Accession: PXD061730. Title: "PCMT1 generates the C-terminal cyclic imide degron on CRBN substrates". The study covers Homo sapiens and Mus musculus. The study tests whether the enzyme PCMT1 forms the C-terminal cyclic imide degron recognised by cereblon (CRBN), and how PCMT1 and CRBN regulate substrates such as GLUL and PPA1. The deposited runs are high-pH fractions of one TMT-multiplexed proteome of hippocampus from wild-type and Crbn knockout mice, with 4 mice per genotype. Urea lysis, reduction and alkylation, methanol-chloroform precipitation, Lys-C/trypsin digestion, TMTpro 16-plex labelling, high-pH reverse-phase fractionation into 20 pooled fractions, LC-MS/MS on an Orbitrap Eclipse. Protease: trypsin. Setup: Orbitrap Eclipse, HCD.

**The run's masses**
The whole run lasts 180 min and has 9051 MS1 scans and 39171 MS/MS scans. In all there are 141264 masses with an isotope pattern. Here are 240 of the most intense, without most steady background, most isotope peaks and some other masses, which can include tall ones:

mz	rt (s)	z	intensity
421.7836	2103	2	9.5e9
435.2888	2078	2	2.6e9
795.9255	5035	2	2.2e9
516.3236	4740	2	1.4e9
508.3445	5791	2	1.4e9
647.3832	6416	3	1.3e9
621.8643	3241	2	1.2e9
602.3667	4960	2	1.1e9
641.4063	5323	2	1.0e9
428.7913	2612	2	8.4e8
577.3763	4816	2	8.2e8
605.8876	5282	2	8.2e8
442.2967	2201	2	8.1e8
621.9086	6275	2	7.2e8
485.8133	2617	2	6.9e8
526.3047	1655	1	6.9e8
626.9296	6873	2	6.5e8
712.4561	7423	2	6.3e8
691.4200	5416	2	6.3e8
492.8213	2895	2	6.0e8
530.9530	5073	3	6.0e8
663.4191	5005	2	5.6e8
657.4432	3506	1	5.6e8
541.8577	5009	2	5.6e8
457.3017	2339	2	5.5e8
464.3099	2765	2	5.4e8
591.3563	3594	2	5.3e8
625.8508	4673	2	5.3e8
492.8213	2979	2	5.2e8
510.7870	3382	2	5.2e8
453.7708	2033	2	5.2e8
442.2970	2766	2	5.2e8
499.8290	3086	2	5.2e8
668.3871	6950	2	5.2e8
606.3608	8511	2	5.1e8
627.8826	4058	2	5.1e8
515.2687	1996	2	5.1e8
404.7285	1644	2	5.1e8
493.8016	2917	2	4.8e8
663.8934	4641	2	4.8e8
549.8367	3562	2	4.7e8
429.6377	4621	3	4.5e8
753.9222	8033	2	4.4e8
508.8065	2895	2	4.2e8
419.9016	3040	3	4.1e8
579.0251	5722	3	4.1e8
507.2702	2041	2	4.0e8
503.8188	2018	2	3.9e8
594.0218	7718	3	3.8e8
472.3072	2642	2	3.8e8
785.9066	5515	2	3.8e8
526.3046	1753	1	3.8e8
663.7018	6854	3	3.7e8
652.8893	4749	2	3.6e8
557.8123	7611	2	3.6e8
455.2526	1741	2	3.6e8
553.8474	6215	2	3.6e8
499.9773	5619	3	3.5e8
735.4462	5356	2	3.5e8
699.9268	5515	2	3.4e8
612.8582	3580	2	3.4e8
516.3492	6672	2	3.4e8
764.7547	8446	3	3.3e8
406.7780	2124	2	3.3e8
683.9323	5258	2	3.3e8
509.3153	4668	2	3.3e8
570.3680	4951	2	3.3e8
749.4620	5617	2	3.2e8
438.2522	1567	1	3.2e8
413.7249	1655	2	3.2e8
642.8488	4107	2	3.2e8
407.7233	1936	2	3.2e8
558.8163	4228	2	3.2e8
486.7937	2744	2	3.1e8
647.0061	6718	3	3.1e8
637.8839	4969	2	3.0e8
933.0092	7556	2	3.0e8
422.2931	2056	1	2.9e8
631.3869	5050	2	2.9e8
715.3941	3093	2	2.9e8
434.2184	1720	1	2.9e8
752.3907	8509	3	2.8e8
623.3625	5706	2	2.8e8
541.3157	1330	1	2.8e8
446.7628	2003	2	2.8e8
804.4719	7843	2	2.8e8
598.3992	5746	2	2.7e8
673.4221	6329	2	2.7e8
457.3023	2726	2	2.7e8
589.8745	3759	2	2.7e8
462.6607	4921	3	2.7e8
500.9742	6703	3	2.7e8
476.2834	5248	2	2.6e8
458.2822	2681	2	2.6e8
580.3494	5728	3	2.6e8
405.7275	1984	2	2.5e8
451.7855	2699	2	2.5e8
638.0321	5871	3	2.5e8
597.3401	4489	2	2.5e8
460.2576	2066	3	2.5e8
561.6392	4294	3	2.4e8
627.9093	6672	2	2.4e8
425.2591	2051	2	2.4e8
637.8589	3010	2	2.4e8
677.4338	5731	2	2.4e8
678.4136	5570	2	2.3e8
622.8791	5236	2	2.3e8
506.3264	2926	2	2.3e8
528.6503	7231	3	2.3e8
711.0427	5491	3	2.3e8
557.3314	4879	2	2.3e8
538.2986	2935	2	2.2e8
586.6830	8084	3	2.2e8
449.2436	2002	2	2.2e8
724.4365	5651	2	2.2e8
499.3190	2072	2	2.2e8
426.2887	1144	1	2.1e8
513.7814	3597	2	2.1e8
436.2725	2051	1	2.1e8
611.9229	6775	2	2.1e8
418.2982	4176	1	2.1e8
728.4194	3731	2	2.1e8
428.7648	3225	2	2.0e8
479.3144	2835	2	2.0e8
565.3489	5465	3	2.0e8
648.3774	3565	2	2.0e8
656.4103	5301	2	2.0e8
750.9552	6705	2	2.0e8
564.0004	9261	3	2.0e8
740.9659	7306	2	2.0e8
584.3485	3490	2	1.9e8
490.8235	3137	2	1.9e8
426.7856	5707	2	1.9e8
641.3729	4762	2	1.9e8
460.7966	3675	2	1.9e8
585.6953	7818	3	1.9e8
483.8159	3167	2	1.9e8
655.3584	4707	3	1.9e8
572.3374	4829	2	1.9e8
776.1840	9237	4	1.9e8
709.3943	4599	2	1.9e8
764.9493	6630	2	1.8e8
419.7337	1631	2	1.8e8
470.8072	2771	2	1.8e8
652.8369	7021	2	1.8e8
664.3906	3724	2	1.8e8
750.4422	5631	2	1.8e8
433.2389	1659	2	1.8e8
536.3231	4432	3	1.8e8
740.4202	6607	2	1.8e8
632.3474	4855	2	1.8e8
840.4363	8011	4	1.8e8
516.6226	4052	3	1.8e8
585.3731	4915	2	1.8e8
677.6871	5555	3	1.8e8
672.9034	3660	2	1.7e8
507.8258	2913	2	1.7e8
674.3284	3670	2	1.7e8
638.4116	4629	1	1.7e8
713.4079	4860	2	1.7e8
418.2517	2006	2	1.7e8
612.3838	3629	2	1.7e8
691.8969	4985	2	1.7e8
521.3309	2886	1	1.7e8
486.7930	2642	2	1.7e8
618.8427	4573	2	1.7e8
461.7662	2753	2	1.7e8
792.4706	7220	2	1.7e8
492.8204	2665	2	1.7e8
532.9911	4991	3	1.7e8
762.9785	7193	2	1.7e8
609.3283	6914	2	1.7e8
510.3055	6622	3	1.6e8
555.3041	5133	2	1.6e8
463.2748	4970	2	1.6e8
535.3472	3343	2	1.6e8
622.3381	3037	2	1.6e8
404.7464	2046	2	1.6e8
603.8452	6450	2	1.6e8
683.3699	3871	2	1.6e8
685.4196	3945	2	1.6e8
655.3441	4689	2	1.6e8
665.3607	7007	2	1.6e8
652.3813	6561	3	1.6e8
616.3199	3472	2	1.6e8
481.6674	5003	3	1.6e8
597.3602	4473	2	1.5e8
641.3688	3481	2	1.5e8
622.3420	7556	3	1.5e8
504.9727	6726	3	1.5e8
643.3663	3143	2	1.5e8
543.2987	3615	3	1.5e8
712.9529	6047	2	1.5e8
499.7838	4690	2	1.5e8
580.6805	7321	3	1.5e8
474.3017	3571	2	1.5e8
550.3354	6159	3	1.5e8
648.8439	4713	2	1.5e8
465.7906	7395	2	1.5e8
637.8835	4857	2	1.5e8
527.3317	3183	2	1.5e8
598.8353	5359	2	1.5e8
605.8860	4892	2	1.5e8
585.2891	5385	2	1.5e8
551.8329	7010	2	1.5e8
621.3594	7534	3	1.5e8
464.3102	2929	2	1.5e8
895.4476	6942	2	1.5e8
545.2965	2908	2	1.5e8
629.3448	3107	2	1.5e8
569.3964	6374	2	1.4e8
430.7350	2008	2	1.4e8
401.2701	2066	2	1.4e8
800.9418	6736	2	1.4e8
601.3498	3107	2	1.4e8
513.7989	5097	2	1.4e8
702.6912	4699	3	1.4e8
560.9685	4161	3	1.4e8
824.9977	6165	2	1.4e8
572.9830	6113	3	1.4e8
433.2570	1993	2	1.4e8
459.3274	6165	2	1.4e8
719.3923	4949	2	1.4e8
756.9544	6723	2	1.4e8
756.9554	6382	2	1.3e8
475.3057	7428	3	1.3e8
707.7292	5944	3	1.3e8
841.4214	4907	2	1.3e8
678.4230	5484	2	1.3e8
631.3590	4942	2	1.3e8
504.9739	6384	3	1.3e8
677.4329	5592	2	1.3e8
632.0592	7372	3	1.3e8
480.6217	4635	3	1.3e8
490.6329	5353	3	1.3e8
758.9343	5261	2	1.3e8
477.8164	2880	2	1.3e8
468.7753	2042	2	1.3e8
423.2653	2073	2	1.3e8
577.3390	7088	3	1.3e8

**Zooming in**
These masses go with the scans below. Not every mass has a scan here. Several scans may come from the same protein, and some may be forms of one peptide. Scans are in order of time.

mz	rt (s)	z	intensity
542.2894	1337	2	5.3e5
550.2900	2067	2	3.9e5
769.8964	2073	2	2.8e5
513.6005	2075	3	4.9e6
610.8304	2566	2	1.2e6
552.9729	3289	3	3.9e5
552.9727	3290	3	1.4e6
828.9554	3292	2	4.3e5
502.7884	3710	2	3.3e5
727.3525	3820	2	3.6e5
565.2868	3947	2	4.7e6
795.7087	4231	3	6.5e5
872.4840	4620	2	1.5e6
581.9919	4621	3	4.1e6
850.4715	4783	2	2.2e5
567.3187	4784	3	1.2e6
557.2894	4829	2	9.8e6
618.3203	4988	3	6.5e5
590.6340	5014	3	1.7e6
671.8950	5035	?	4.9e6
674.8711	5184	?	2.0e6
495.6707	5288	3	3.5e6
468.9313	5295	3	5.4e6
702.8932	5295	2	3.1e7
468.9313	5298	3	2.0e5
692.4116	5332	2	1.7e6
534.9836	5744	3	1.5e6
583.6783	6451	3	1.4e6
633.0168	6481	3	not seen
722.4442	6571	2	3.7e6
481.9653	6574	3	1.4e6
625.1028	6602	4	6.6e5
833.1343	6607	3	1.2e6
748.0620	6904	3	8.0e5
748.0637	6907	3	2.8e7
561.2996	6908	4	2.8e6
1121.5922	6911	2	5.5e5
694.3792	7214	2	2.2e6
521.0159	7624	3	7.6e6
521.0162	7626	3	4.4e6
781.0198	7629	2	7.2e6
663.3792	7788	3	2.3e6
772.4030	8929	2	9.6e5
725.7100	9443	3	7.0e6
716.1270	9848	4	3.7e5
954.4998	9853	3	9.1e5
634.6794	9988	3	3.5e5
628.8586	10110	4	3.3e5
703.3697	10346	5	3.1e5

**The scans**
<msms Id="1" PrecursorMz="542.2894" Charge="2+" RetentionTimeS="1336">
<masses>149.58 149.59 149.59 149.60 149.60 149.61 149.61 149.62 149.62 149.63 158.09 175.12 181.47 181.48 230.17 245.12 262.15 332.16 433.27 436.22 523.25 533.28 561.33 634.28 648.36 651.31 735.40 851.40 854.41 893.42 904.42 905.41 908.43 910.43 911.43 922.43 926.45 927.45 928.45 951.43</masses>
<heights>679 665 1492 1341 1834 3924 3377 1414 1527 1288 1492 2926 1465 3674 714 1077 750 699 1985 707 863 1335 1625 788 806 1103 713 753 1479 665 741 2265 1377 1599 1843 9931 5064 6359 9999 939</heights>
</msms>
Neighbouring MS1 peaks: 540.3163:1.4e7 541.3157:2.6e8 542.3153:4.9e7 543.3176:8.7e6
Leading candidate: (+304.21)-QQSSSSR, probability 99%
Protein: RAS protein activator like 2 (Rasal2, E9PW37) (or a close relative)
Peak assignments:
y1+	175.12
y2+	262.15
y4+	436.22
y5+	523.25
y6+	651.31
b1+	433.27
b2+	561.33
b3+	648.36
b4+	735.40
y1-NH3+	158.09
y2-NH3+	245.12
y3-NH3+	332.16
y6-NH3+	634.28
precursor-H2O++	533.28

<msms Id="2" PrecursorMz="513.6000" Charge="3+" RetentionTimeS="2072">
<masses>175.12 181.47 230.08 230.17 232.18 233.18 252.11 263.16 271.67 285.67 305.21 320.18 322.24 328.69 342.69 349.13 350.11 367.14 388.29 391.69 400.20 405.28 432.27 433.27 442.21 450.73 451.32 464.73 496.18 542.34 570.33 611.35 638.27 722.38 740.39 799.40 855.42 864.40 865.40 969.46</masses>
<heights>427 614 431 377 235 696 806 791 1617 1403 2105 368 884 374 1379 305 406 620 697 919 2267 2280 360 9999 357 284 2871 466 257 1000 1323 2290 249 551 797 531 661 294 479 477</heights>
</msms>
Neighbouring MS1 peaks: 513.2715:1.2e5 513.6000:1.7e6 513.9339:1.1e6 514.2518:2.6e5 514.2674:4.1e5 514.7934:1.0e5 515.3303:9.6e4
Leading candidate: (+304.21)-QHNDEC(+57.02)K(+304.21), probability 99%
Protein: Flap endonuclease 1 (Fen1, P39749)
Peak assignments:
y1+	451.32
y2+	611.35
y3+	740.39
y4+	855.42
y5+	969.46
b1+	433.27
b2+	570.33
b2++	285.67
b3++	342.69
b4+	799.40
b4++	400.20
b5++	464.73
y3-H2O+	722.38
b4-NH3++	391.69
a1+	405.28
a2+	542.34
internal ND	230.08
internal HN	252.11
internal HND	367.14
internal HNDE	496.18
tag ion	305.21

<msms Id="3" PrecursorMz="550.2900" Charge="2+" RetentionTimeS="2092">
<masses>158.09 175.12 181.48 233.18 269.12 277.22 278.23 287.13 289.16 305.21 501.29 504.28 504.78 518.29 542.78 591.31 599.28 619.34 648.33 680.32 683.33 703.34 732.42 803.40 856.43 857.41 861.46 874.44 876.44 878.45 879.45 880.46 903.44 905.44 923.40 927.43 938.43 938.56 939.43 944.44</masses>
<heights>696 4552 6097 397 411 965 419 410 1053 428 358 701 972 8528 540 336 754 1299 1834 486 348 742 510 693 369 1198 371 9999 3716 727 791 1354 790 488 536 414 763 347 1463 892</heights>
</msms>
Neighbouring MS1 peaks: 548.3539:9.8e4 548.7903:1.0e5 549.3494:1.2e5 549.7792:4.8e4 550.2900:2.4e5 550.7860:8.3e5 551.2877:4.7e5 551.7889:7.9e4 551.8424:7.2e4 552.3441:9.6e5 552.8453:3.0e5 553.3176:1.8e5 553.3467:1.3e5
Leading candidate: (+304.21)-M(+15.99)GSSIER, probability 95%
Protein: Heterogeneous nuclear ribonucleoprotein M (Hnrnpm, Q9D0E1)
Peak assignments:
y1+	175.12
y4+	504.28
y5+	591.31
y6+	648.33
b4+	683.33
y1-NH3+	158.09
y2-NH3+	287.13
b4-CH4SO+	619.34
b5-CH4SO+	732.42
b6-CH4SO+	861.46
precursor-CH4SO++	518.29
tag ion	305.21

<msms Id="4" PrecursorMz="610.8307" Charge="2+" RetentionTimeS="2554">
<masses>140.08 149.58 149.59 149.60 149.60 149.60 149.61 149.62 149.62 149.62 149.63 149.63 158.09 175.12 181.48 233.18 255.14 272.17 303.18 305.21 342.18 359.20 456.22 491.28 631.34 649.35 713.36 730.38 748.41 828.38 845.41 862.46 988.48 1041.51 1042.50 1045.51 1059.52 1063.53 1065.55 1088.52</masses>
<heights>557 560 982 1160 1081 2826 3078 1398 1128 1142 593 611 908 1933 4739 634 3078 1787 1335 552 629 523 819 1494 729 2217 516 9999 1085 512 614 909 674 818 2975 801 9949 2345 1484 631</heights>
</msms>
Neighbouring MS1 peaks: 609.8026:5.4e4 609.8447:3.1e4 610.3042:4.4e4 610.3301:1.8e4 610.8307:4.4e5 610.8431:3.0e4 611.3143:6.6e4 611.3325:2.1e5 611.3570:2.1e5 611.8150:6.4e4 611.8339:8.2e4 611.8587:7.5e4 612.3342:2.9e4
Leading candidate: (+304.21)-ADGTVNSPR, probability 99%
Protein: TBC1 domain family member 4 (Tbc1d4, Q8BYJ6)
Peak assignments:
y1+	175.12
y2+	272.17
y3+	359.20
y7+	730.38
y8+	845.41
b2+	491.28
b4+	649.35
b5+	748.41
b6+	862.46
y1-NH3+	158.09
y2-NH3+	255.14
y3-NH3+	342.18
y4-NH3+	456.22
y7-NH3+	713.36
y8-NH3+	828.38
b4-H2O+	631.34
tag ion	305.21

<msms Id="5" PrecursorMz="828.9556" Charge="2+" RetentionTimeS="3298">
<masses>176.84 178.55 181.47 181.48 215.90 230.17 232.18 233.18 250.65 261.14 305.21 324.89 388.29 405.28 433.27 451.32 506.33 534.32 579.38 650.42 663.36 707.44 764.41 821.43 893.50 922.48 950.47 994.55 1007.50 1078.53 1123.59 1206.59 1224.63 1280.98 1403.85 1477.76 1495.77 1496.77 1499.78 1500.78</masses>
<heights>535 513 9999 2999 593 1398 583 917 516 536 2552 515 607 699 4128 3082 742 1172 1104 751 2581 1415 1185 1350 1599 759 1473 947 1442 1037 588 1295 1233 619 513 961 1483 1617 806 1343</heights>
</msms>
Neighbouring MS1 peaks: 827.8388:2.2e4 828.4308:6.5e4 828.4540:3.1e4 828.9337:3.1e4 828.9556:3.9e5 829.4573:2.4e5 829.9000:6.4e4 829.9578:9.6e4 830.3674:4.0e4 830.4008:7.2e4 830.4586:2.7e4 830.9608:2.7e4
Leading candidate: (+304.21)-QTETGEGAQK(+304.21), probability 99%
Protein: a variant or close relative of MAP kinase-activating death domain protein (Madd, Q80U28)
Peak assignments:
y1+	451.32
y2+	579.38
y3+	650.42
y4+	707.44
y6+	893.50
y7+	994.55
y8+	1123.59
b1+	433.27
b2+	534.32
b3+	663.36
b4+	764.41
b5+	821.43
b6+	950.47
b7+	1007.50
b8+	1078.53
b9+	1206.59
a1+	405.28
a2+	506.33
a6+	922.48
tag ion	305.21

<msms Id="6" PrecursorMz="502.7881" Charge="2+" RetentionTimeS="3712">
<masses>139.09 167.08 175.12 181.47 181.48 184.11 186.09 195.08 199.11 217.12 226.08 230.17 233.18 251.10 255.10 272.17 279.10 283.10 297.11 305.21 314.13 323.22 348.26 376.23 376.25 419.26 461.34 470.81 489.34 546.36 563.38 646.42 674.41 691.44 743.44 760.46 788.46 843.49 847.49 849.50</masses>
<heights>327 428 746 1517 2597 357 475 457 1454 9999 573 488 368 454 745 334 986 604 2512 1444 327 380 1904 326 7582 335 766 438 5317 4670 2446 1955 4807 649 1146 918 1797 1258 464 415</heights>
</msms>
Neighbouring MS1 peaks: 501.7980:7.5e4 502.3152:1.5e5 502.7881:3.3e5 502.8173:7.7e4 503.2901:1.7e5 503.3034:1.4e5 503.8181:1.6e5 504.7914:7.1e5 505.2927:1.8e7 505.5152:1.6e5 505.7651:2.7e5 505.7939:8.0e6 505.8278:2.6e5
Leading candidate: (+304.21)-ALGQNPT, probability 95%
Protein: Myosin light polypeptide 6 (Myl6, Q60605) (or a close relative)
Peak assignments:
y2+	217.12
b1+	376.25
b2+	489.34
b3+	546.36
b4+	674.41
b5+	788.46
y2-H2O+	199.11
y3-NH3+	314.13
a1+	348.26
a2+	461.34
a4+	646.42
a5+	760.46
internal GQ	186.09
tag ion	305.21

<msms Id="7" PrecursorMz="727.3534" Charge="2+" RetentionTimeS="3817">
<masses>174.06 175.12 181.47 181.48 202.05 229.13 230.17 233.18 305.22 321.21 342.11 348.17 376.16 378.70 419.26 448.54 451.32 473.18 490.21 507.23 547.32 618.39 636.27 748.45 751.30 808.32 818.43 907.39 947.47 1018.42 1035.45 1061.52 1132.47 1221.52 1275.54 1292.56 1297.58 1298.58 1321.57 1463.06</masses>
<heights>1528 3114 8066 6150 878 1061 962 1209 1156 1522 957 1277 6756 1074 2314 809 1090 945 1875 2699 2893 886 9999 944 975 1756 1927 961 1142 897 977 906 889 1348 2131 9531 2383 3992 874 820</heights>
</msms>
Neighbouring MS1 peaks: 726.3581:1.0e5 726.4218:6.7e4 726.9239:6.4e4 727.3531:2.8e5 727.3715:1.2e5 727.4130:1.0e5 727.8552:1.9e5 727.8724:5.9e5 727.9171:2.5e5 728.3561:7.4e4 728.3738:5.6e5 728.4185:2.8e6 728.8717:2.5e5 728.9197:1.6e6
Leading candidate: (+304.21)-NQVGDENW(+31.99)R, probability 90%
Protein: Transportin-1 (Tnpo1, Q8BFY9)
Peak assignments:
y1+	175.12
y3+	507.23
y4+	636.27
y5+	751.30
y6+	808.32
y7+	907.39
y8+	1035.45
b1+	419.26
b2+	547.32
b5+	818.43
b6+	947.47
b7+	1061.52
y2-NH3+	376.16
y3-NH3+	490.21
y8-NH3+	1018.42
a3+	618.39
tag ion	305.22

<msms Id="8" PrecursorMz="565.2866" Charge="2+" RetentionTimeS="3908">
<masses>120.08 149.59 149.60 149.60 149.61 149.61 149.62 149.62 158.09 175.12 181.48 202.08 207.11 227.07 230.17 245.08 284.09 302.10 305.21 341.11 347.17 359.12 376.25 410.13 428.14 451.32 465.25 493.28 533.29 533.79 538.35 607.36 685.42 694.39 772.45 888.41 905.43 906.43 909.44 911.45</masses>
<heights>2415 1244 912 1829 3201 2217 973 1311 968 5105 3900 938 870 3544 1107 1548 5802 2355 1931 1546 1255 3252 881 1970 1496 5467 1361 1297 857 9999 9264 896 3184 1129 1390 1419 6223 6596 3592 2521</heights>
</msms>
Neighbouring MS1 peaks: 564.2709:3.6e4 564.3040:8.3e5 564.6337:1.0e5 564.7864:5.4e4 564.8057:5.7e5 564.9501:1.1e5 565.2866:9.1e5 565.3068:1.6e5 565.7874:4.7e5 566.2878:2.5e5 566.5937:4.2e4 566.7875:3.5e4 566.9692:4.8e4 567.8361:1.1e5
Leading candidate: (+304.21)-MGLSM(+15.99)DR, probability 75%; alternatively (+304.21)-M(+15.99)GLSMDR, probability 10%
The peaks do not settle the modification site.
Protein: Heterogeneous nuclear ribonucleoprotein M (Hnrnpm, Q9D0E1) (or a close relative)
Peak assignments (first sequence):
y1+	175.12
b2+	493.28
y1-NH3+	158.09
precursor-CH4SO++	533.29
tag ion	305.21

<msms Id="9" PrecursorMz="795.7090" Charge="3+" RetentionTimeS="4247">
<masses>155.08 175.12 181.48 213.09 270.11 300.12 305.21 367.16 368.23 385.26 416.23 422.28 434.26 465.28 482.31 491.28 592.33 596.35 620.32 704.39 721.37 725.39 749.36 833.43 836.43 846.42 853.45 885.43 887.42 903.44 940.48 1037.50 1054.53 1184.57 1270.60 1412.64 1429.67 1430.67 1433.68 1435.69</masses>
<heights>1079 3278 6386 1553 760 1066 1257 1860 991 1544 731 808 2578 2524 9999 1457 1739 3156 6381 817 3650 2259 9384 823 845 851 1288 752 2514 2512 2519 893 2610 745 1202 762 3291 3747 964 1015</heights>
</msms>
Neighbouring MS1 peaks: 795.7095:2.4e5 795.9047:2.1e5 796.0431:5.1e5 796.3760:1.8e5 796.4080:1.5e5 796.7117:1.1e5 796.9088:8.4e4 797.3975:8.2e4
Leading candidate: (+304.21)-EGEEPGPDSENSQENPPLR, probability 99%
Protein: MAP kinase-activating death domain protein (Madd, Q80U28)
Peak assignments:
y1+	175.12
y3+	385.26
y4+	482.31
y5+	596.35
y6+	725.39
y7+	853.45
y8+	940.48
y9+	1054.53
y11+	1270.60
b1+	434.26
b2+	491.28
b3+	620.32
b4+	749.36
b5+	846.42
b6+	903.44
y3-NH3+	368.23
y4-NH3+	465.28
y7-NH3+	836.43
y9-NH3+	1037.50
b6-H2O+	885.43
a3+	592.33
a4+	721.37
internal PG	155.08
internal PD	213.09
internal GPD	270.11
internal PDS	300.12
internal PGPD	367.16
tag ion	305.21

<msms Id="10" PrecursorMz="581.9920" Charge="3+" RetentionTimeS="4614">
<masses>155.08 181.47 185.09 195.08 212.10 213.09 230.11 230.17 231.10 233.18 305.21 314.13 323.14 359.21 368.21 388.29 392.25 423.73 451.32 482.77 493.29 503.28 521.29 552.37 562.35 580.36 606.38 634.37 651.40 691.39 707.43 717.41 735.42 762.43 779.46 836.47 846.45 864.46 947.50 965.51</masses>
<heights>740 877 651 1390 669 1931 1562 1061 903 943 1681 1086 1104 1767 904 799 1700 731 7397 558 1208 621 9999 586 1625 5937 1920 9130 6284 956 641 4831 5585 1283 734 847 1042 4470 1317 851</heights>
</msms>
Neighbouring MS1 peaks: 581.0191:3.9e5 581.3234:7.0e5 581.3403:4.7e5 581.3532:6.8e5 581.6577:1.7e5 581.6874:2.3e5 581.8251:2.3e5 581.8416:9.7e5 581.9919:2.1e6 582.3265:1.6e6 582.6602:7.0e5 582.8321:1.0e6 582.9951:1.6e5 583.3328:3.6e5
Leading candidate: (+304.21)-SELTETQAEK(+304.21), probability 99%
Protein: Golgi-associated PDZ and coiled-coil motif-containing protein (Gopc, Q8BH60)
Peak assignments:
y1+	451.32
y2+	580.36
y3+	651.40
y4+	779.46
b1+	392.25
b2+	521.29
b3+	634.37
b4+	735.42
b5+	864.46
b6+	965.51
y2-H2O+	562.35
y4-NH3+	762.43
b2-H2O+	503.28
b4-H2O+	717.41
b5-H2O+	846.45
b6-H2O+	947.50
a2+	493.29
a3+	606.38
a4+	707.43
a5+	836.47
internal TQ-H2O	212.10
internal TE-H2O	213.09
internal TQ	230.11
internal TE	231.10
tag ion	305.21

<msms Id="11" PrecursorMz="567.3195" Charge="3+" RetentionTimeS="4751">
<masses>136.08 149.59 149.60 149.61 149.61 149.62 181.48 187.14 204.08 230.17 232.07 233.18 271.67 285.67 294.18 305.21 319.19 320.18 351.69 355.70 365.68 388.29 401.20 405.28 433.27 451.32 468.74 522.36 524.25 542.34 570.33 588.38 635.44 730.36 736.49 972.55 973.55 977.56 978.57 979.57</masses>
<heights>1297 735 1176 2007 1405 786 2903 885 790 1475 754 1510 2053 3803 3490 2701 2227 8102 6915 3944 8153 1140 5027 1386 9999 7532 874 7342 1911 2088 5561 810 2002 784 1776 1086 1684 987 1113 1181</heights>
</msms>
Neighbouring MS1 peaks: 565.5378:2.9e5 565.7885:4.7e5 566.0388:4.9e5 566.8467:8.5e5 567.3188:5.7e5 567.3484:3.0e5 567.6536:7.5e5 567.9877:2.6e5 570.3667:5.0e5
Leading candidate: (+304.21)-QHC(+57.02)AYTIAK(+304.21), probability 99%
Protein: Hydroxysteroid dehydrogenase-like protein 2 (Hsdl2, Q2TPA8)
Peak assignments:
y1+	451.32
y2+	522.36
y3+	635.44
y4+	736.49
b1+	433.27
b2+	570.33
b2++	285.67
b3+	730.36
b3++	365.68
b4++	401.20
b6-H2O++	524.25
a1+	405.28
a2+	542.34
internal C(+57.02)A-CO	204.08
internal C(+57.02)A	232.07
Y immonium	136.08
tag ion	305.21

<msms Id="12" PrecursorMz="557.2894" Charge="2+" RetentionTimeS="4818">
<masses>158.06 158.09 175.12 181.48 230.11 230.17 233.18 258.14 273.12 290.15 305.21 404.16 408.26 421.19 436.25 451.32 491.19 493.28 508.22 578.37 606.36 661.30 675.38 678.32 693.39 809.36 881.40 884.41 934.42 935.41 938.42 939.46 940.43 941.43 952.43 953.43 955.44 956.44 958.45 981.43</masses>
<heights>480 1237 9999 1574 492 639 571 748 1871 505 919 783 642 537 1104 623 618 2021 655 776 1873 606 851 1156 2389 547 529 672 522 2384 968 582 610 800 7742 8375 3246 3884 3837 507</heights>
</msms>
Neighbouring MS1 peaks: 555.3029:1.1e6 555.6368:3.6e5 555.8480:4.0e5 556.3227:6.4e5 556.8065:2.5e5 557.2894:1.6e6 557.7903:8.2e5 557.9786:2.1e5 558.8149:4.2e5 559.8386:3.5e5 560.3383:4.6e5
Leading candidate: (+304.21)-MGLSMDR, probability 99%
Protein: Heterogeneous nuclear ribonucleoprotein M (Hnrnpm, Q9D0E1) (or a close relative)
Peak assignments:
y1+	175.12
y2+	290.15
y3+	421.19
y4+	508.22
y6+	678.32
b1+	436.25
b2+	493.28
b3+	606.36
b4+	693.39
b6+	939.46
y1-NH3+	158.09
y2-NH3+	273.12
y3-NH3+	404.16
y4-NH3+	491.19
y6-NH3+	661.30
b4-H2O+	675.38
a1+	408.26
a3+	578.37
internal GLS	258.14
tag ion	305.21

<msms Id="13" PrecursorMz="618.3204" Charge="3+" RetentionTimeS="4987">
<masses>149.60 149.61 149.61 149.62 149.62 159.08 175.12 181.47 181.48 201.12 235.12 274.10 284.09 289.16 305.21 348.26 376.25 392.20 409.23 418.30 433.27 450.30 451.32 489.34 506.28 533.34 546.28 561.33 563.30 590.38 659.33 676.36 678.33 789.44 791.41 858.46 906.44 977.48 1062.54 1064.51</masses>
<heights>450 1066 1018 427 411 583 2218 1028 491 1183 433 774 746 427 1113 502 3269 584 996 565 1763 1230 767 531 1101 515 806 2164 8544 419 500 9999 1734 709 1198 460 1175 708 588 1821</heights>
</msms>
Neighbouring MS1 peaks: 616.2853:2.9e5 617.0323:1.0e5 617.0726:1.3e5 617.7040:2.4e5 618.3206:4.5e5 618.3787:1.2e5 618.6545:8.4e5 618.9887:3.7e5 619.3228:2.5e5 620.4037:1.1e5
Leading candidate: (+304.21)-AGQDISADLDGPPHR, probability 99%
Protein: Fatty acid 2-hydroxylase (Fa2h, Q5MPP0)
Peak assignments:
y1+	175.12
y3+	409.23
y4+	506.28
y5+	563.30
y6+	678.33
y7+	791.41
y8+	906.44
y9+	977.48
y10+	1064.51
b1+	376.25
b2+	433.27
b3+	561.33
b4+	676.36
b5+	789.44
b8+	1062.54
y3-NH3+	392.20
y5-NH3+	546.28
b4-NH3+	659.33
b6-H2O+	858.46
a1+	348.26
a3+	533.34
internal SA	159.08
internal IS	201.12
internal PH	235.12
internal SAD	274.10
tag ion	305.21

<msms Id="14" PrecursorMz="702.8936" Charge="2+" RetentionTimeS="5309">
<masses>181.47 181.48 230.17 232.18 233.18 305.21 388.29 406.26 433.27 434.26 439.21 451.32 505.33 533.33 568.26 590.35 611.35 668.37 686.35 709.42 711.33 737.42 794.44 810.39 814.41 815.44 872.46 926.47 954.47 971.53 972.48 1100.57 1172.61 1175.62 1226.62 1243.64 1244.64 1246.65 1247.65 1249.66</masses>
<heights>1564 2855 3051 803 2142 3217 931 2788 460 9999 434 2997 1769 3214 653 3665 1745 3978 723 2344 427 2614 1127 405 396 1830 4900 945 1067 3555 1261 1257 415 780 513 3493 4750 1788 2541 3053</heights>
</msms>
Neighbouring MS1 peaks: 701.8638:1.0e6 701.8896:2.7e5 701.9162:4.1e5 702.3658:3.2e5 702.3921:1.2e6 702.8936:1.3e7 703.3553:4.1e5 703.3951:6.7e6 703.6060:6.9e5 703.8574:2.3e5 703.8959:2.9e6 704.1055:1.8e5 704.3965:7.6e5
Leading candidate: (+304.21)-EVGFGC(+57.02)K(+304.21), probability 99%
Protein: Parkinson disease protein 7 homolog (Park7, Q99LX0)
Peak assignments:
y1+	451.32
y2+	611.35
y3+	668.37
y4+	815.44
y5+	872.46
y6+	971.53
b1+	434.26
b2+	533.33
b3+	590.35
b4+	737.42
b5+	794.44
b6+	954.47
a1+	406.26
a2+	505.33
a4+	709.42
a6+	926.47
tag ion	305.21

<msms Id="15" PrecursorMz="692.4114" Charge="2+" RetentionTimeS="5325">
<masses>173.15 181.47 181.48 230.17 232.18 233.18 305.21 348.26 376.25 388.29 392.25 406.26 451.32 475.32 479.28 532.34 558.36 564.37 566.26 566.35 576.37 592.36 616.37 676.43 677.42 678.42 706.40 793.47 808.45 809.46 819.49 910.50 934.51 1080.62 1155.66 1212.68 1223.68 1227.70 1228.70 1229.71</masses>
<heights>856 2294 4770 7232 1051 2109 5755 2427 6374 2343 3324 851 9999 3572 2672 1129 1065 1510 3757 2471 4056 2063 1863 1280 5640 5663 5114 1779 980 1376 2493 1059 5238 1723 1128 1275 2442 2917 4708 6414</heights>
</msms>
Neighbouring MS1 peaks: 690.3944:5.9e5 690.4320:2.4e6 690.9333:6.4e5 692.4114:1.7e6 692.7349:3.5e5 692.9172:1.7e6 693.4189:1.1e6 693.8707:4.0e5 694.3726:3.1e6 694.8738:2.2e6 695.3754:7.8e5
Leading candidate: (+304.21)-AVTMPEK(+304.21), probability 95%
Protein: F-box only protein 7 (Fbxo7, Q3U7U3)
Peak assignments:
y1+	451.32
y3+	677.42
y4+	808.45
b1+	376.25
b2+	475.32
b3+	576.37
b3-H2O+	558.36
a1+	348.26
tag ion	305.21

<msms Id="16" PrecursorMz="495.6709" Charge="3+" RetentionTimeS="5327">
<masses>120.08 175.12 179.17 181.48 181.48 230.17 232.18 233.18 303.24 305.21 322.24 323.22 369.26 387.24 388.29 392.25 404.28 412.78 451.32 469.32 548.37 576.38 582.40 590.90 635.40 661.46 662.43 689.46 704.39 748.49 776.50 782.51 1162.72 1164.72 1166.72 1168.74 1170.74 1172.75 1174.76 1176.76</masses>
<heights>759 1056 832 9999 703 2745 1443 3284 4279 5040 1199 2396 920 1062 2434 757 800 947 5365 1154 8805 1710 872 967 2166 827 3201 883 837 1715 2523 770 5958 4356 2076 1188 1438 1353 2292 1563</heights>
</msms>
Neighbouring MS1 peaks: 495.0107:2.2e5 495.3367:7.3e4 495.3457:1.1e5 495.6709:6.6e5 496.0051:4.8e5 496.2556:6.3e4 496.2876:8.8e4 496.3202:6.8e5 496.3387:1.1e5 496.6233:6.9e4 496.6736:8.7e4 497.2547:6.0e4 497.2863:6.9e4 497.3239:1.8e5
Leading candidate: unknown

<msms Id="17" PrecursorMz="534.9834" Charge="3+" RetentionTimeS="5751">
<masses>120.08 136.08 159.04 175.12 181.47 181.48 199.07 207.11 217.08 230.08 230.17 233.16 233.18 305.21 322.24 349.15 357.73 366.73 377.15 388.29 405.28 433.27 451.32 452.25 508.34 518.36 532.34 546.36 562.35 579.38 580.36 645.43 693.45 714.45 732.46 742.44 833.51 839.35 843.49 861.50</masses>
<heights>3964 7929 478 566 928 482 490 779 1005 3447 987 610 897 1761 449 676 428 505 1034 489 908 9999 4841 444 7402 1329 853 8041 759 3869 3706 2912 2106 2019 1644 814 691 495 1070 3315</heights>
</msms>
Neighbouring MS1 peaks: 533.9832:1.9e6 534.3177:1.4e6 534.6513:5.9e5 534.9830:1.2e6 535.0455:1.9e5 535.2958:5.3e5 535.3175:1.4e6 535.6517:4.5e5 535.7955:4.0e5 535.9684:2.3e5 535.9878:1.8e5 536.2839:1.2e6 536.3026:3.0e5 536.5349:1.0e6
Leading candidate: (+304.21)-QIVSEYAGK(+304.21), probability 99%
Protein: Coiled-coil domain-containing protein 93 (Ccdc93, Q7TQK5)
Peak assignments:
y1+	451.32
y2+	508.34
y3+	579.38
y4+	742.44
b1+	433.27
b2+	546.36
b3+	645.43
b4+	732.46
b5+	861.50
y3-NH3+	562.35
b4-H2O+	714.45
b5-H2O+	843.49
a1+	405.28
a2+	518.36
a5+	833.51
internal SE-H2O	199.07
internal SE	217.08
Y immonium	136.08
tag ion	305.21

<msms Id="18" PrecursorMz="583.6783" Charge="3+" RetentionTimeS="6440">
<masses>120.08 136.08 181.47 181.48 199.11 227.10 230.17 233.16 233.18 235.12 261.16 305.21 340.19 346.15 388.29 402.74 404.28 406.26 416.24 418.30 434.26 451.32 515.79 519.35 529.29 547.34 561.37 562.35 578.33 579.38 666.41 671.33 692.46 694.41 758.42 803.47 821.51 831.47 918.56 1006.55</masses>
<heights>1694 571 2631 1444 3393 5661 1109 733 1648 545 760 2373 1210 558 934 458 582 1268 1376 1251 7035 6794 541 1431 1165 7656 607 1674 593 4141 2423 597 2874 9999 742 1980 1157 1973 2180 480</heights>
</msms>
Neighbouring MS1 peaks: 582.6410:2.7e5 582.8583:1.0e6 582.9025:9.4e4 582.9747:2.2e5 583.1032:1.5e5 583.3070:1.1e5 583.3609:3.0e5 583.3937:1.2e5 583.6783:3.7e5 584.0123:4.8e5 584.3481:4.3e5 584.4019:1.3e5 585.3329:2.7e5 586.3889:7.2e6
Leading candidate: (+304.21)-EIFHPEIQK(+304.21), probability 99%
Protein: GTPase-activating Rap/Ran-GAP domain-like protein 3 (Garnl3, Q3V0G7)
Peak assignments:
y1+	451.32
y2+	579.38
y3+	692.46
y4+	821.51
y5+	918.56
b1+	434.26
b2+	547.34
b3+	694.41
b4+	831.47
b4++	416.24
b6++	529.29
y2-H2O+	561.37
y2-NH3+	562.35
y4-NH3++	402.74
a1+	406.26
a2+	519.35
a3+	666.41
a4+	803.47
internal PE-CO	199.11
internal PE	227.10
internal IF-CO	233.16
internal HP	235.12
internal IF	261.16
internal PEI	340.19
F immonium	120.08
tag ion	305.21

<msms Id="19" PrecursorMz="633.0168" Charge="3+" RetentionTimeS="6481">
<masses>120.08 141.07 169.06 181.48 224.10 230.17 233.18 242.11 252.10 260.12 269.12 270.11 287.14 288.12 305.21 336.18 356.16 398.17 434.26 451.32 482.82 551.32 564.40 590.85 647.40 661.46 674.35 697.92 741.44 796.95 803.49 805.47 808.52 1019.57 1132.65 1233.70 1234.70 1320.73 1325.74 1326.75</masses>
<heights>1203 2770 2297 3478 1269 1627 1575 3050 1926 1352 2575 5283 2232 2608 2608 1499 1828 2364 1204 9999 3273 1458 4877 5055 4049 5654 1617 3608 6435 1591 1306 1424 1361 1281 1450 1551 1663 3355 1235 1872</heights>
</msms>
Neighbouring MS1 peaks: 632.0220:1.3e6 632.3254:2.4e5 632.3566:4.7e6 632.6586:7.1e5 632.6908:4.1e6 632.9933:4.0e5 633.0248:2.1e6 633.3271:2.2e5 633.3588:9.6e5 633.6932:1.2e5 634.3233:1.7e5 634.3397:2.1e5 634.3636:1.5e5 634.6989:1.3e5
Leading candidate: (+42.01)-SGTQSTITDRFPLK(+304.21), probability 99%
Protein: Rho guanine nucleotide exchange factor 12 (Arhgef12, Q8R4H2)
Peak assignments:
y1+	451.32
y2+	564.40
y3+	661.46
y4+	808.52
y5++	482.82
y7++	590.85
y8++	647.40
y9++	697.92
y10++	741.44
y11++	805.47
b3+	288.12
y11-NH3++	796.95
b2-H2O+	169.06
b3-H2O+	270.11
b4-H2O+	398.17
a3+	260.12
internal GTQ-H2O	269.12
internal GTQ	287.14
F immonium	120.08
tag ion	305.21

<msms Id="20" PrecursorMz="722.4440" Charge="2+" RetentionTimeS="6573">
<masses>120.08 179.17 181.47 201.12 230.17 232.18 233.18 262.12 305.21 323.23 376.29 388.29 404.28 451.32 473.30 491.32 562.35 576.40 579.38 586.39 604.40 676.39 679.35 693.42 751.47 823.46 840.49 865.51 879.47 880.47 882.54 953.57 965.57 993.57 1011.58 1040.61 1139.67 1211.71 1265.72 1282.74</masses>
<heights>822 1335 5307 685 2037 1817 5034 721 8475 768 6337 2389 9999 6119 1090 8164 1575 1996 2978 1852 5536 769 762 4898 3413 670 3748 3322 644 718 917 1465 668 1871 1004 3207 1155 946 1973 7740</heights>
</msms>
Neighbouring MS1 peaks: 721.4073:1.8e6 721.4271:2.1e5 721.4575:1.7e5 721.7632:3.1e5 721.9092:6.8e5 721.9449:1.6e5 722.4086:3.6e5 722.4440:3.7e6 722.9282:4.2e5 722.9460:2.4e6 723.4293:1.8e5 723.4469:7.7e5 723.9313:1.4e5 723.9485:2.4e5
Leading candidate: (+304.21)-VSLFNQK(+304.21), probability 99%
Protein: Transmembrane protein 266 (Tmem266, Q8BZB3)
Peak assignments:
y1+	451.32
y2+	579.38
y3+	693.42
y4+	840.49
y5+	953.57
y6+	1040.61
b1+	404.28
b2+	491.32
b3+	604.40
b4+	751.47
b5+	865.51
b6+	993.57
y2-NH3+	562.35
y3-NH3+	676.39
y4-NH3+	823.46
b2-H2O+	473.30
b3-H2O+	586.39
a1+	376.29
a3+	576.40
a6+	965.57
internal SL	201.12
internal FN	262.12
F immonium	120.08
tag ion	305.21

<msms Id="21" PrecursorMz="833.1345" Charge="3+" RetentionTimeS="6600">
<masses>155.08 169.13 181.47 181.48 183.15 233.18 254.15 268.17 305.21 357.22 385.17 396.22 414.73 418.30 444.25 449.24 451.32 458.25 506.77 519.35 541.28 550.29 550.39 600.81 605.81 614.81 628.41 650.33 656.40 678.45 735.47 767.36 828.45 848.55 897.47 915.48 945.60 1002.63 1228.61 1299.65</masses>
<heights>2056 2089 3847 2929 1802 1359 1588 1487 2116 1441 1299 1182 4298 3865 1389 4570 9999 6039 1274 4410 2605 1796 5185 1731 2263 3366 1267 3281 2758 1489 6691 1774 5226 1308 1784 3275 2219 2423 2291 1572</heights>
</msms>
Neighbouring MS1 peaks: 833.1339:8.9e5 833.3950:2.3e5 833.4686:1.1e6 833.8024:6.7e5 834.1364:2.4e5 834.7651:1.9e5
Leading candidate: (+304.21)-LTHGDSPSEAPVGPLGQVK(+304.21), probability 99%
Protein: Extended synaptotagmin-1 (Esyt1, Q3U7R1)
Peak assignments:
y1+	451.32
y2+	550.39
y3+	678.45
y4+	735.47
y5+	848.55
y6+	945.60
y7+	1002.63
b1+	418.30
b2+	519.35
b3+	656.40
b4++	357.22
b5+	828.45
b5++	414.73
b6+	915.48
b6++	458.25
b7++	506.77
b8++	550.29
b9+	1228.61
b9++	614.81
b10+	1299.65
b10++	650.33
b6-H2O+	897.47
b6-H2O++	449.24
b8-H2O++	541.28
b9-H2O++	605.81
a3+	628.41
internal GP	155.08
internal PVG	254.15
internal APV	268.17
internal PSEA	385.17
internal PLGQ	396.22
tag ion	305.21

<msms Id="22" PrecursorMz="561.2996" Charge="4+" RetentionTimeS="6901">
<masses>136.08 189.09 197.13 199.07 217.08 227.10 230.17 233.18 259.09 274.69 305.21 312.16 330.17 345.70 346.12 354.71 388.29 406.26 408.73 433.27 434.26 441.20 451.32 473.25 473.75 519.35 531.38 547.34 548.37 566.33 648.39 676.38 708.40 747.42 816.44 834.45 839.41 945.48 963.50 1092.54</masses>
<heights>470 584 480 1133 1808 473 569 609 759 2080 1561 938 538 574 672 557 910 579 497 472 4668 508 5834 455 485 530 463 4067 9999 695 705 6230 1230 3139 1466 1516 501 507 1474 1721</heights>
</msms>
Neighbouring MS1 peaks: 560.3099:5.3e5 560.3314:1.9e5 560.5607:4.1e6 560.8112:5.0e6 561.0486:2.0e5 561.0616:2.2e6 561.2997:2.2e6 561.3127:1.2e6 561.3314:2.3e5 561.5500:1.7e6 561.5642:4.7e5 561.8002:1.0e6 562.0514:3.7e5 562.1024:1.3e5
Leading candidate: (+304.21)-ELEASEELDTIC(+57.02)PK(+304.21), probability 99%
Protein: Glutaredoxin-3 (Glrx3, Q9CQM9)
Peak assignments:
y1+	451.32
y2+	548.37
y2++	274.69
y3+	708.40
y3++	354.71
b1+	434.26
b2+	547.34
b3+	676.38
b4+	747.42
b5+	834.45
b6+	963.50
b7+	1092.54
b5-H2O+	816.44
b6-H2O+	945.48
a1+	406.26
a2+	519.35
a3+	648.39
internal SE-CO	189.09
internal SE-H2O	199.07
internal SE	217.08
internal EE	259.09
internal LDT-H2O	312.16
internal LDT	330.17
internal SEE	346.12
tag ion	305.21

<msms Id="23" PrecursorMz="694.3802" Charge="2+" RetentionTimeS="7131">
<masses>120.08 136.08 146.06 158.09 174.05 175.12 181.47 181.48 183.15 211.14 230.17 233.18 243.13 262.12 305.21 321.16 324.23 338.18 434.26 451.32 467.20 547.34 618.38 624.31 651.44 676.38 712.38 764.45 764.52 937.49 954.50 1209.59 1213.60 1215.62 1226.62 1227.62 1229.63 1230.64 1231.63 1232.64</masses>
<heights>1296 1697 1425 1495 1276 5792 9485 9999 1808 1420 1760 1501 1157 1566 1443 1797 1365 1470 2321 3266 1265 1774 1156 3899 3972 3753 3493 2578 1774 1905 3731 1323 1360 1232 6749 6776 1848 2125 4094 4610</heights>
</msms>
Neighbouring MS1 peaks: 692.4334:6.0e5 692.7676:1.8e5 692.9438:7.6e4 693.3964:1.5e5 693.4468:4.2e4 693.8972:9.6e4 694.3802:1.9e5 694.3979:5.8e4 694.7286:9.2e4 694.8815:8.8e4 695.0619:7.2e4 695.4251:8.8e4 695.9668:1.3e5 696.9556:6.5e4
Leading candidate: (+304.21)-EIEAW(+3.99)IYR, probability 90%
Protein: MAP kinase-activating death domain protein (Madd, Q80U28)
Peak assignments:
y1+	175.12
y2+	338.18
y5+	712.38
y7+	954.50
b1+	434.26
b2+	547.34
b3+	676.38
b5+	937.49
y1-NH3+	158.09
y2-NH3+	321.16
y4-NH3+	624.31
Y immonium	136.08
tag ion	305.21

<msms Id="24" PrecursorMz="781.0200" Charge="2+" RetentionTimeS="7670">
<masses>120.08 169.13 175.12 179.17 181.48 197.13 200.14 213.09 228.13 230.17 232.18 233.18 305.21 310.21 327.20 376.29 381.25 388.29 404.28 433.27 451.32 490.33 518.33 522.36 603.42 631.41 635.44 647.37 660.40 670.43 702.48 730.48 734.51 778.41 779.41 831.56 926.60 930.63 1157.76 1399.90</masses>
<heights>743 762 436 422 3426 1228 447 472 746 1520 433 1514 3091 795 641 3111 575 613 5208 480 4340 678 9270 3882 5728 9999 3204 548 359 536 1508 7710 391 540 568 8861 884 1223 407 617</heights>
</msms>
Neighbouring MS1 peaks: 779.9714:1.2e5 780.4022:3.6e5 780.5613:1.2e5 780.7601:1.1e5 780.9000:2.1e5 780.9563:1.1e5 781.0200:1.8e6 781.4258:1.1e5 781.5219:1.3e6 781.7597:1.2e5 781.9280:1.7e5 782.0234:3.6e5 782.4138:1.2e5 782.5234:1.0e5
Leading candidate: (+304.21)-VNIVPVIAK(+304.21), probability 99%
Protein: Septin-9 (Septin9, Q80UG5) (or a close relative)
Peak assignments:
y1+	451.32
y2+	522.36
y3+	635.44
y4+	734.51
y5+	831.56
y6+	930.63
y8+	1157.76
b1+	404.28
b2+	518.33
b3+	631.41
b4+	730.48
b6+	926.60
a1+	376.29
a2+	490.33
a3+	603.42
a4+	702.48
internal VP-CO	169.13
internal VP	197.13
internal NI-CO	200.14
internal NI	228.13
internal IVP	310.21
internal NIV	327.20
internal PVIA	381.25
tag ion	305.21

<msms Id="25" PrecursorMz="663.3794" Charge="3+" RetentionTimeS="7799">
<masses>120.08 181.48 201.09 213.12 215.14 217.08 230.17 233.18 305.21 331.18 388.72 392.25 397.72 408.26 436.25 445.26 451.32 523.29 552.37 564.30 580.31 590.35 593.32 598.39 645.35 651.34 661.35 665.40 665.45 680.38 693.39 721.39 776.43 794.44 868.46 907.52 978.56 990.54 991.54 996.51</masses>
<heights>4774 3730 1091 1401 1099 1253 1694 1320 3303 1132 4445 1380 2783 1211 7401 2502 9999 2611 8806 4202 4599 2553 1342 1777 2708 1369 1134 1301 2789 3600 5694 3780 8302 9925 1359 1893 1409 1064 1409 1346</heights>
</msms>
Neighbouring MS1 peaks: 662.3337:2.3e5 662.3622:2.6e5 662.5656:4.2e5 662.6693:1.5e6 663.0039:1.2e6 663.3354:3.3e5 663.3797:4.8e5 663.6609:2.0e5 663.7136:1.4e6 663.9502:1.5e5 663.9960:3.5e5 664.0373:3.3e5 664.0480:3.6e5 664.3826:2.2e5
Leading candidate: (+304.21)-SMGLTLAESELTK(+304.21), probability 99%
Protein: Rho guanine nucleotide exchange factor 12 (Arhgef12, Q8R4H2)
Peak assignments:
y1+	451.32
y2+	552.37
y3+	665.45
b1+	392.25
b2+	523.29
b3+	580.31
b4+	693.39
b5+	794.44
b6+	907.52
b7+	978.56
b5-H2O+	776.43
a4+	665.40
internal AE	201.09
internal LT	215.14
internal ES	217.08
tag ion	305.21

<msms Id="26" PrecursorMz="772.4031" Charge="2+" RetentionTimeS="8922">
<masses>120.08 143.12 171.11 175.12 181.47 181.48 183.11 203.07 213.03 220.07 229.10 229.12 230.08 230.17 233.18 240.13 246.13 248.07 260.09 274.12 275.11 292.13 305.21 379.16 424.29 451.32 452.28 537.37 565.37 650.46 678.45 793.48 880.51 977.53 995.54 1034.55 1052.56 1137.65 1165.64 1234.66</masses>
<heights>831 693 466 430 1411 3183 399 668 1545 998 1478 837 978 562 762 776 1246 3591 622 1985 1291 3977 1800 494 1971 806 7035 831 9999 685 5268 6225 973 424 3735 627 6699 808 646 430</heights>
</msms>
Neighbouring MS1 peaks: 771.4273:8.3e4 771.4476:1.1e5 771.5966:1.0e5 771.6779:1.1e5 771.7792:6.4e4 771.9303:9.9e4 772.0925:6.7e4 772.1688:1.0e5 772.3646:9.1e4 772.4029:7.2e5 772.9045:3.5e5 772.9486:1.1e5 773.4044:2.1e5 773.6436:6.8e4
Leading candidate: (+304.21)-FLLDSDGLSC(+57.02)L, probability 99%
Protein: Large ribosomal subunit protein mL46 (Mrpl46, Q9EQI8)
Peak assignments:
y2+	292.13
y3+	379.16
b1+	452.28
b2+	565.37
b3+	678.45
b4+	793.48
b5+	880.51
b6+	995.54
b7+	1052.56
b8+	1165.64
y2-H2O+	274.12
b6-H2O+	977.53
b7-H2O+	1034.55
b9-H2O+	1234.66
a1+	424.29
a2+	537.37
a3+	650.46
a8+	1137.65
internal GL-CO	143.12
internal GL	171.11
internal DS	203.07
internal SC(+57.02)-CO	220.07
internal LD	229.12
internal SC(+57.02)	248.07
internal SDG	260.09
F immonium	120.08
tag ion	305.21

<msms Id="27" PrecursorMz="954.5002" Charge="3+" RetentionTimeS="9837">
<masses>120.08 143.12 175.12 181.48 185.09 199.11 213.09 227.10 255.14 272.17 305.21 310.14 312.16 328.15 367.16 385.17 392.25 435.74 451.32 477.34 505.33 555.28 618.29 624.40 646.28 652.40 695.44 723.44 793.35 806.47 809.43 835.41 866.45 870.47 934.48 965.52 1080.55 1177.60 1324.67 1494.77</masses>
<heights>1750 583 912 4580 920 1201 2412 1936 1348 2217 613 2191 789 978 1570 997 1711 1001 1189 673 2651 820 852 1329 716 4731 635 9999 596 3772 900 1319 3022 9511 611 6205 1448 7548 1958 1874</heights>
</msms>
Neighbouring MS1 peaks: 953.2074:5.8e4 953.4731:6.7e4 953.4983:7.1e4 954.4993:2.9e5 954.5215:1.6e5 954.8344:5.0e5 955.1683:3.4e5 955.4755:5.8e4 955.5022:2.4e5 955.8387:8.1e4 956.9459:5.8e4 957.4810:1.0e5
Leading candidate: (+304.21)-SLFAM(+15.99)PETGIGLFPDVGGGYFLPR, probability 99%
Protein: 3-hydroxyisobutyryl-CoA hydrolase, mitochondrial (Hibch, Q8QZS1)
Peak assignments:
y1+	175.12
y2+	272.17
y7+	809.43
y8+	866.45
y9+	965.52
y10+	1080.55
y11+	1177.60
y12+	1324.67
y14+	1494.77
b1+	392.25
b2+	505.33
b3+	652.40
b4+	723.44
b5+	870.47
y2-NH3+	255.14
b5-CH4SO+	806.47
a2+	477.34
a3+	624.40
a4+	695.44
internal PD-CO	185.09
internal PE-CO	199.11
internal PD	213.09
internal PE	227.10
internal PET-H2O	310.14
internal PDV	312.16
internal PET	328.15
internal PETG	385.17
internal PETGIG	555.28
F immonium	120.08
tag ion	305.21

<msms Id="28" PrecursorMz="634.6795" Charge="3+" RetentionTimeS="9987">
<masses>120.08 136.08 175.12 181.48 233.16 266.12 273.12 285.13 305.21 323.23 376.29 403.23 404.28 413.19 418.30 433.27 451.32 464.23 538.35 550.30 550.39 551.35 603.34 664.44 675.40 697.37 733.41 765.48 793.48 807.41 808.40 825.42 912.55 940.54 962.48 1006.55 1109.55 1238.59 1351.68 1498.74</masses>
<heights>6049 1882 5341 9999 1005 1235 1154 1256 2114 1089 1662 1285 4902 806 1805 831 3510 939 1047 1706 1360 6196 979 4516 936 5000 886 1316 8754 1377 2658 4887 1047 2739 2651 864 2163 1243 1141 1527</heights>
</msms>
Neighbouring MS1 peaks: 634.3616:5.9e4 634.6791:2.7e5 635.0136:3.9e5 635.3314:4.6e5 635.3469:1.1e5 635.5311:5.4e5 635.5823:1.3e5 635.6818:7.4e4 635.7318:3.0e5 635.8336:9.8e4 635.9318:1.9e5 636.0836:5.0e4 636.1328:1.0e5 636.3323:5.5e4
Leading candidate: (+304.21)-VFLEFHQFFLDR, probability 99%
Protein: Rho guanine nucleotide exchange factor 12 (Arhgef12, Q8R4H2)
Peak assignments:
y1+	175.12
y3+	403.23
y4+	550.30
y5+	697.37
y6+	825.42
y7+	962.48
y8+	1109.55
y9+	1238.59
y10+	1351.68
y11+	1498.74
b1+	404.28
b2+	551.35
b3+	664.44
b4+	793.48
b5+	940.54
b7++	603.34
y2-NH3+	273.12
y6-H2O+	807.41
y6-NH3+	808.40
a1+	376.29
a4+	765.48
a5+	912.55
internal HQ	266.12
internal FH	285.13
internal FHQ	413.19
F immonium	120.08
tag ion	305.21

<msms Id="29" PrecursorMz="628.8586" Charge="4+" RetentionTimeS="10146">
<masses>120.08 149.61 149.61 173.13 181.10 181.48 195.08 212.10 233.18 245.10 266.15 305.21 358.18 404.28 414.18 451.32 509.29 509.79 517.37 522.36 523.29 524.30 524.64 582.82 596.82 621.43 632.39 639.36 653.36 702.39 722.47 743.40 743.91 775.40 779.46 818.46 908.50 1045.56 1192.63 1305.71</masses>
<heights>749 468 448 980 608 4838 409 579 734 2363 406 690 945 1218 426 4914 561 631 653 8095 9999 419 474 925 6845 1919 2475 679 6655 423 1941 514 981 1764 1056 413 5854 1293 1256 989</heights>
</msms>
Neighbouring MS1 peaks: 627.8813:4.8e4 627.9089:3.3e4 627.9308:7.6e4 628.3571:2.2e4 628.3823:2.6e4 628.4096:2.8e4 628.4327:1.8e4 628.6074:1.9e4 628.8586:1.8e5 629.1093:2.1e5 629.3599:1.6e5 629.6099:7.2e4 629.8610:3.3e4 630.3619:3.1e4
Leading candidate: (+304.21)-VLDFEHFLPM(+15.99)LQTVAK(+304.21), probability 99%
Protein: Myosin light polypeptide 6 (Myl6, Q60605)
Peak assignments:
y1+	451.32
y2+	522.36
y3+	621.43
y4+	722.47
b1+	404.28
b2+	517.37
b3+	632.39
b4+	779.46
b5+	908.50
b6+	1045.56
b6++	523.29
b7+	1192.63
b7++	596.82
b8+	1305.71
b8++	653.36
b10++	775.40
internal PM(+15.99)	245.10
internal LPM(+15.99)	358.18
internal FEH	414.18
F immonium	120.08
tag ion	305.21

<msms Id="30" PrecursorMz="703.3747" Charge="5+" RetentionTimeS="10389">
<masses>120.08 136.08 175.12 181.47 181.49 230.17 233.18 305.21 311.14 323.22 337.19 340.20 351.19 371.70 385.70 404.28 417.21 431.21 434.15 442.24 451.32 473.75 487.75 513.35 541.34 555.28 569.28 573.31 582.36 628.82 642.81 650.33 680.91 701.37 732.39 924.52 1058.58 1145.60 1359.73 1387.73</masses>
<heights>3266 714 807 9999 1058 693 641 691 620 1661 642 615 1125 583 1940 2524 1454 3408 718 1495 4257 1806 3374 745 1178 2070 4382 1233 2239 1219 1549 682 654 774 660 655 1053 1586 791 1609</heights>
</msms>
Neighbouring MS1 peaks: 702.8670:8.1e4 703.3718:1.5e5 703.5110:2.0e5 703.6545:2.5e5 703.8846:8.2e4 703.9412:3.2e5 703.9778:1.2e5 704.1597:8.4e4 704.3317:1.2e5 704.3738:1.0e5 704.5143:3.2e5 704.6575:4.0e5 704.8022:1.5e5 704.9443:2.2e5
Leading candidate: (+304.21)-VHC(+57.02)C(+57.02)LYFIPATGHSLRPLDIEFMK(+304.21), probability 90%
Protein: Septin-9 (Septin9, Q80UG5)
Peak assignments:
y1+	451.32
y2+	582.36
y16++	1058.58
b1+	404.28
b2+	541.34
b3+	701.37
b3++	351.19
b4++	431.21
b5++	487.75
b6++	569.28
b7++	642.81
a2+	513.35
internal YF	311.14
internal C(+57.02)C(+57.02)L	434.15
F immonium	120.08
Y immonium	136.08
tag ion	305.21

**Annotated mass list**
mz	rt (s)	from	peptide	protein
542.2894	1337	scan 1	(+304.21)-QQSSSSR	Rasal2 (or a close relative)
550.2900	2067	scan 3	(+304.21)-M(+15.99)GSSIER	Hnrnpm
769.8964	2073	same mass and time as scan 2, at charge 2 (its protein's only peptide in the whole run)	(+304.21)-QHNDEC(+57.02)K(+304.21)	Fen1 (rests on one peptide)
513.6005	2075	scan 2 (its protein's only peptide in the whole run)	(+304.21)-QHNDEC(+57.02)K(+304.21)	Fen1 (rests on one peptide)
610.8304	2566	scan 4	(+304.21)-ADGTVNSPR	Tbc1d4
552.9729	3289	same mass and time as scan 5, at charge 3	(+304.21)-QTETGEGAQK(+304.21)	a variant or close relative of Madd
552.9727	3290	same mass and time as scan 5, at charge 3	(+304.21)-QTETGEGAQK(+304.21)	a variant or close relative of Madd
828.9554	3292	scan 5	(+304.21)-QTETGEGAQK(+304.21)	a variant or close relative of Madd
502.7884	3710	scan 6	(+304.21)-ALGQNPT	Myl6 (or a close relative)
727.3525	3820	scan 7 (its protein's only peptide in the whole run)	(+304.21)-NQVGDENW(+31.99)R	Tnpo1 (rests on one peptide)
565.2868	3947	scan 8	(+304.21)-MGLSM(+15.99)DR (site uncertain)	Hnrnpm (or a close relative)
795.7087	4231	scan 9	(+304.21)-EGEEPGPDSENSQENPPLR	Madd
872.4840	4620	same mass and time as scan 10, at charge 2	(+304.21)-SELTETQAEK(+304.21)	Gopc
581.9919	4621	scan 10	(+304.21)-SELTETQAEK(+304.21)	Gopc
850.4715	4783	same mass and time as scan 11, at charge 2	(+304.21)-QHC(+57.02)AYTIAK(+304.21)	Hsdl2
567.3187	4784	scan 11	(+304.21)-QHC(+57.02)AYTIAK(+304.21)	Hsdl2
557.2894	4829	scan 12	(+304.21)-MGLSMDR	Hnrnpm (or a close relative)
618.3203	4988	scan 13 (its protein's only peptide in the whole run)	(+304.21)-AGQDISADLDGPPHR	Fa2h (rests on one peptide)
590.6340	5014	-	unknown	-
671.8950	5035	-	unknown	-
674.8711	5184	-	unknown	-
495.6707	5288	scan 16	unknown	-
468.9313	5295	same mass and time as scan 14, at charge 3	(+304.21)-EVGFGC(+57.02)K(+304.21)	Park7
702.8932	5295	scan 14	(+304.21)-EVGFGC(+57.02)K(+304.21)	Park7
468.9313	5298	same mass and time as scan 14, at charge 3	(+304.21)-EVGFGC(+57.02)K(+304.21)	Park7
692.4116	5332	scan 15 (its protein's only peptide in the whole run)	(+304.21)-AVTMPEK(+304.21)	Fbxo7 (rests on one peptide)
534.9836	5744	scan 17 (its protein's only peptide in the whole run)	(+304.21)-QIVSEYAGK(+304.21)	Ccdc93 (rests on one peptide)
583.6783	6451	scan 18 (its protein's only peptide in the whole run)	(+304.21)-EIFHPEIQK(+304.21)	Garnl3 (rests on one peptide)
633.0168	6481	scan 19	(+42.01)-SGTQSTITDRFPLK(+304.21)	Arhgef12
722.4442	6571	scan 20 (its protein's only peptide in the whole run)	(+304.21)-VSLFNQK(+304.21)	Tmem266 (rests on one peptide)
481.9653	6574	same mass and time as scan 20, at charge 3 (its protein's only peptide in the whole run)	(+304.21)-VSLFNQK(+304.21)	Tmem266 (rests on one peptide)
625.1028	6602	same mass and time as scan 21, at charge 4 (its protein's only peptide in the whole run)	(+304.21)-LTHGDSPSEAPVGPLGQVK(+304.21)	Esyt1 (rests on one peptide)
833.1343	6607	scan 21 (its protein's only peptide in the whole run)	(+304.21)-LTHGDSPSEAPVGPLGQVK(+304.21)	Esyt1 (rests on one peptide)
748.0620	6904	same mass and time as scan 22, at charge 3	(+304.21)-ELEASEELDTIC(+57.02)PK(+304.21)	Glrx3
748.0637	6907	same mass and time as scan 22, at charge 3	(+304.21)-ELEASEELDTIC(+57.02)PK(+304.21)	Glrx3
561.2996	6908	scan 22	(+304.21)-ELEASEELDTIC(+57.02)PK(+304.21)	Glrx3
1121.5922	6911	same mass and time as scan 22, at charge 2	(+304.21)-ELEASEELDTIC(+57.02)PK(+304.21)	Glrx3
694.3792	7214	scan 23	(+304.21)-EIEAW(+3.99)IYR	Madd
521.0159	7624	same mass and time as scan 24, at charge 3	(+304.21)-VNIVPVIAK(+304.21)	Septin9 (or a close relative)
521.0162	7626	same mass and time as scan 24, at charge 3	(+304.21)-VNIVPVIAK(+304.21)	Septin9 (or a close relative)
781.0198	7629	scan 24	(+304.21)-VNIVPVIAK(+304.21)	Septin9 (or a close relative)
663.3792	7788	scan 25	(+304.21)-SMGLTLAESELTK(+304.21)	Arhgef12
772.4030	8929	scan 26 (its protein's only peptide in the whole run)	(+304.21)-FLLDSDGLSC(+57.02)L	Mrpl46 (rests on one peptide)
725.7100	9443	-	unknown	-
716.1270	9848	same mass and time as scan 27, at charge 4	(+304.21)-SLFAM(+15.99)PETGIGLFPDVGGGYFLPR	Hibch
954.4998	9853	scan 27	(+304.21)-SLFAM(+15.99)PETGIGLFPDVGGGYFLPR	Hibch
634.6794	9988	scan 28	(+304.21)-VFLEFHQFFLDR	Arhgef12
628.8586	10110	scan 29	(+304.21)-VLDFEHFLPM(+15.99)LQTVAK(+304.21)	Myl6
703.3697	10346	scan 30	(+304.21)-VHC(+57.02)C(+57.02)LYFIPATGHSLRPLDIEFMK(+304.21)	Septin9

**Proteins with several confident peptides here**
- Scans 3, 8 and 12: 2 peptides of Heterogeneous nuclear ribonucleoprotein M (Hnrnpm, Q9D0E1). These scans cover residues 449-455 and 524-530 of its 729 residues. 1 of the peptides could also come from a close relative.
- Scans 5, 9 and 23: 3 peptides of MAP kinase-activating death domain protein (Madd, Q80U28) or of its close relatives.
- Scans 6 and 29: 2 peptides of Myosin light polypeptide 6 (Myl6, Q60605). These scans cover residues 38-44 and 64-79 of its 151 residues. 1 of the peptides could also come from a close relative.
- Scans 19, 25 and 28: 3 peptides of Rho guanine nucleotide exchange factor 12 (Arhgef12, Q8R4H2). These scans cover residues 2-15, 421-432 and 488-500 of its 1543 residues.
- Scans 24 and 30: 2 peptides of Septin-9 (Septin9, Q80UG5). These scans cover residues 406-429 and 435-443 of its 583 residues. 1 of the peptides could also come from a close relative.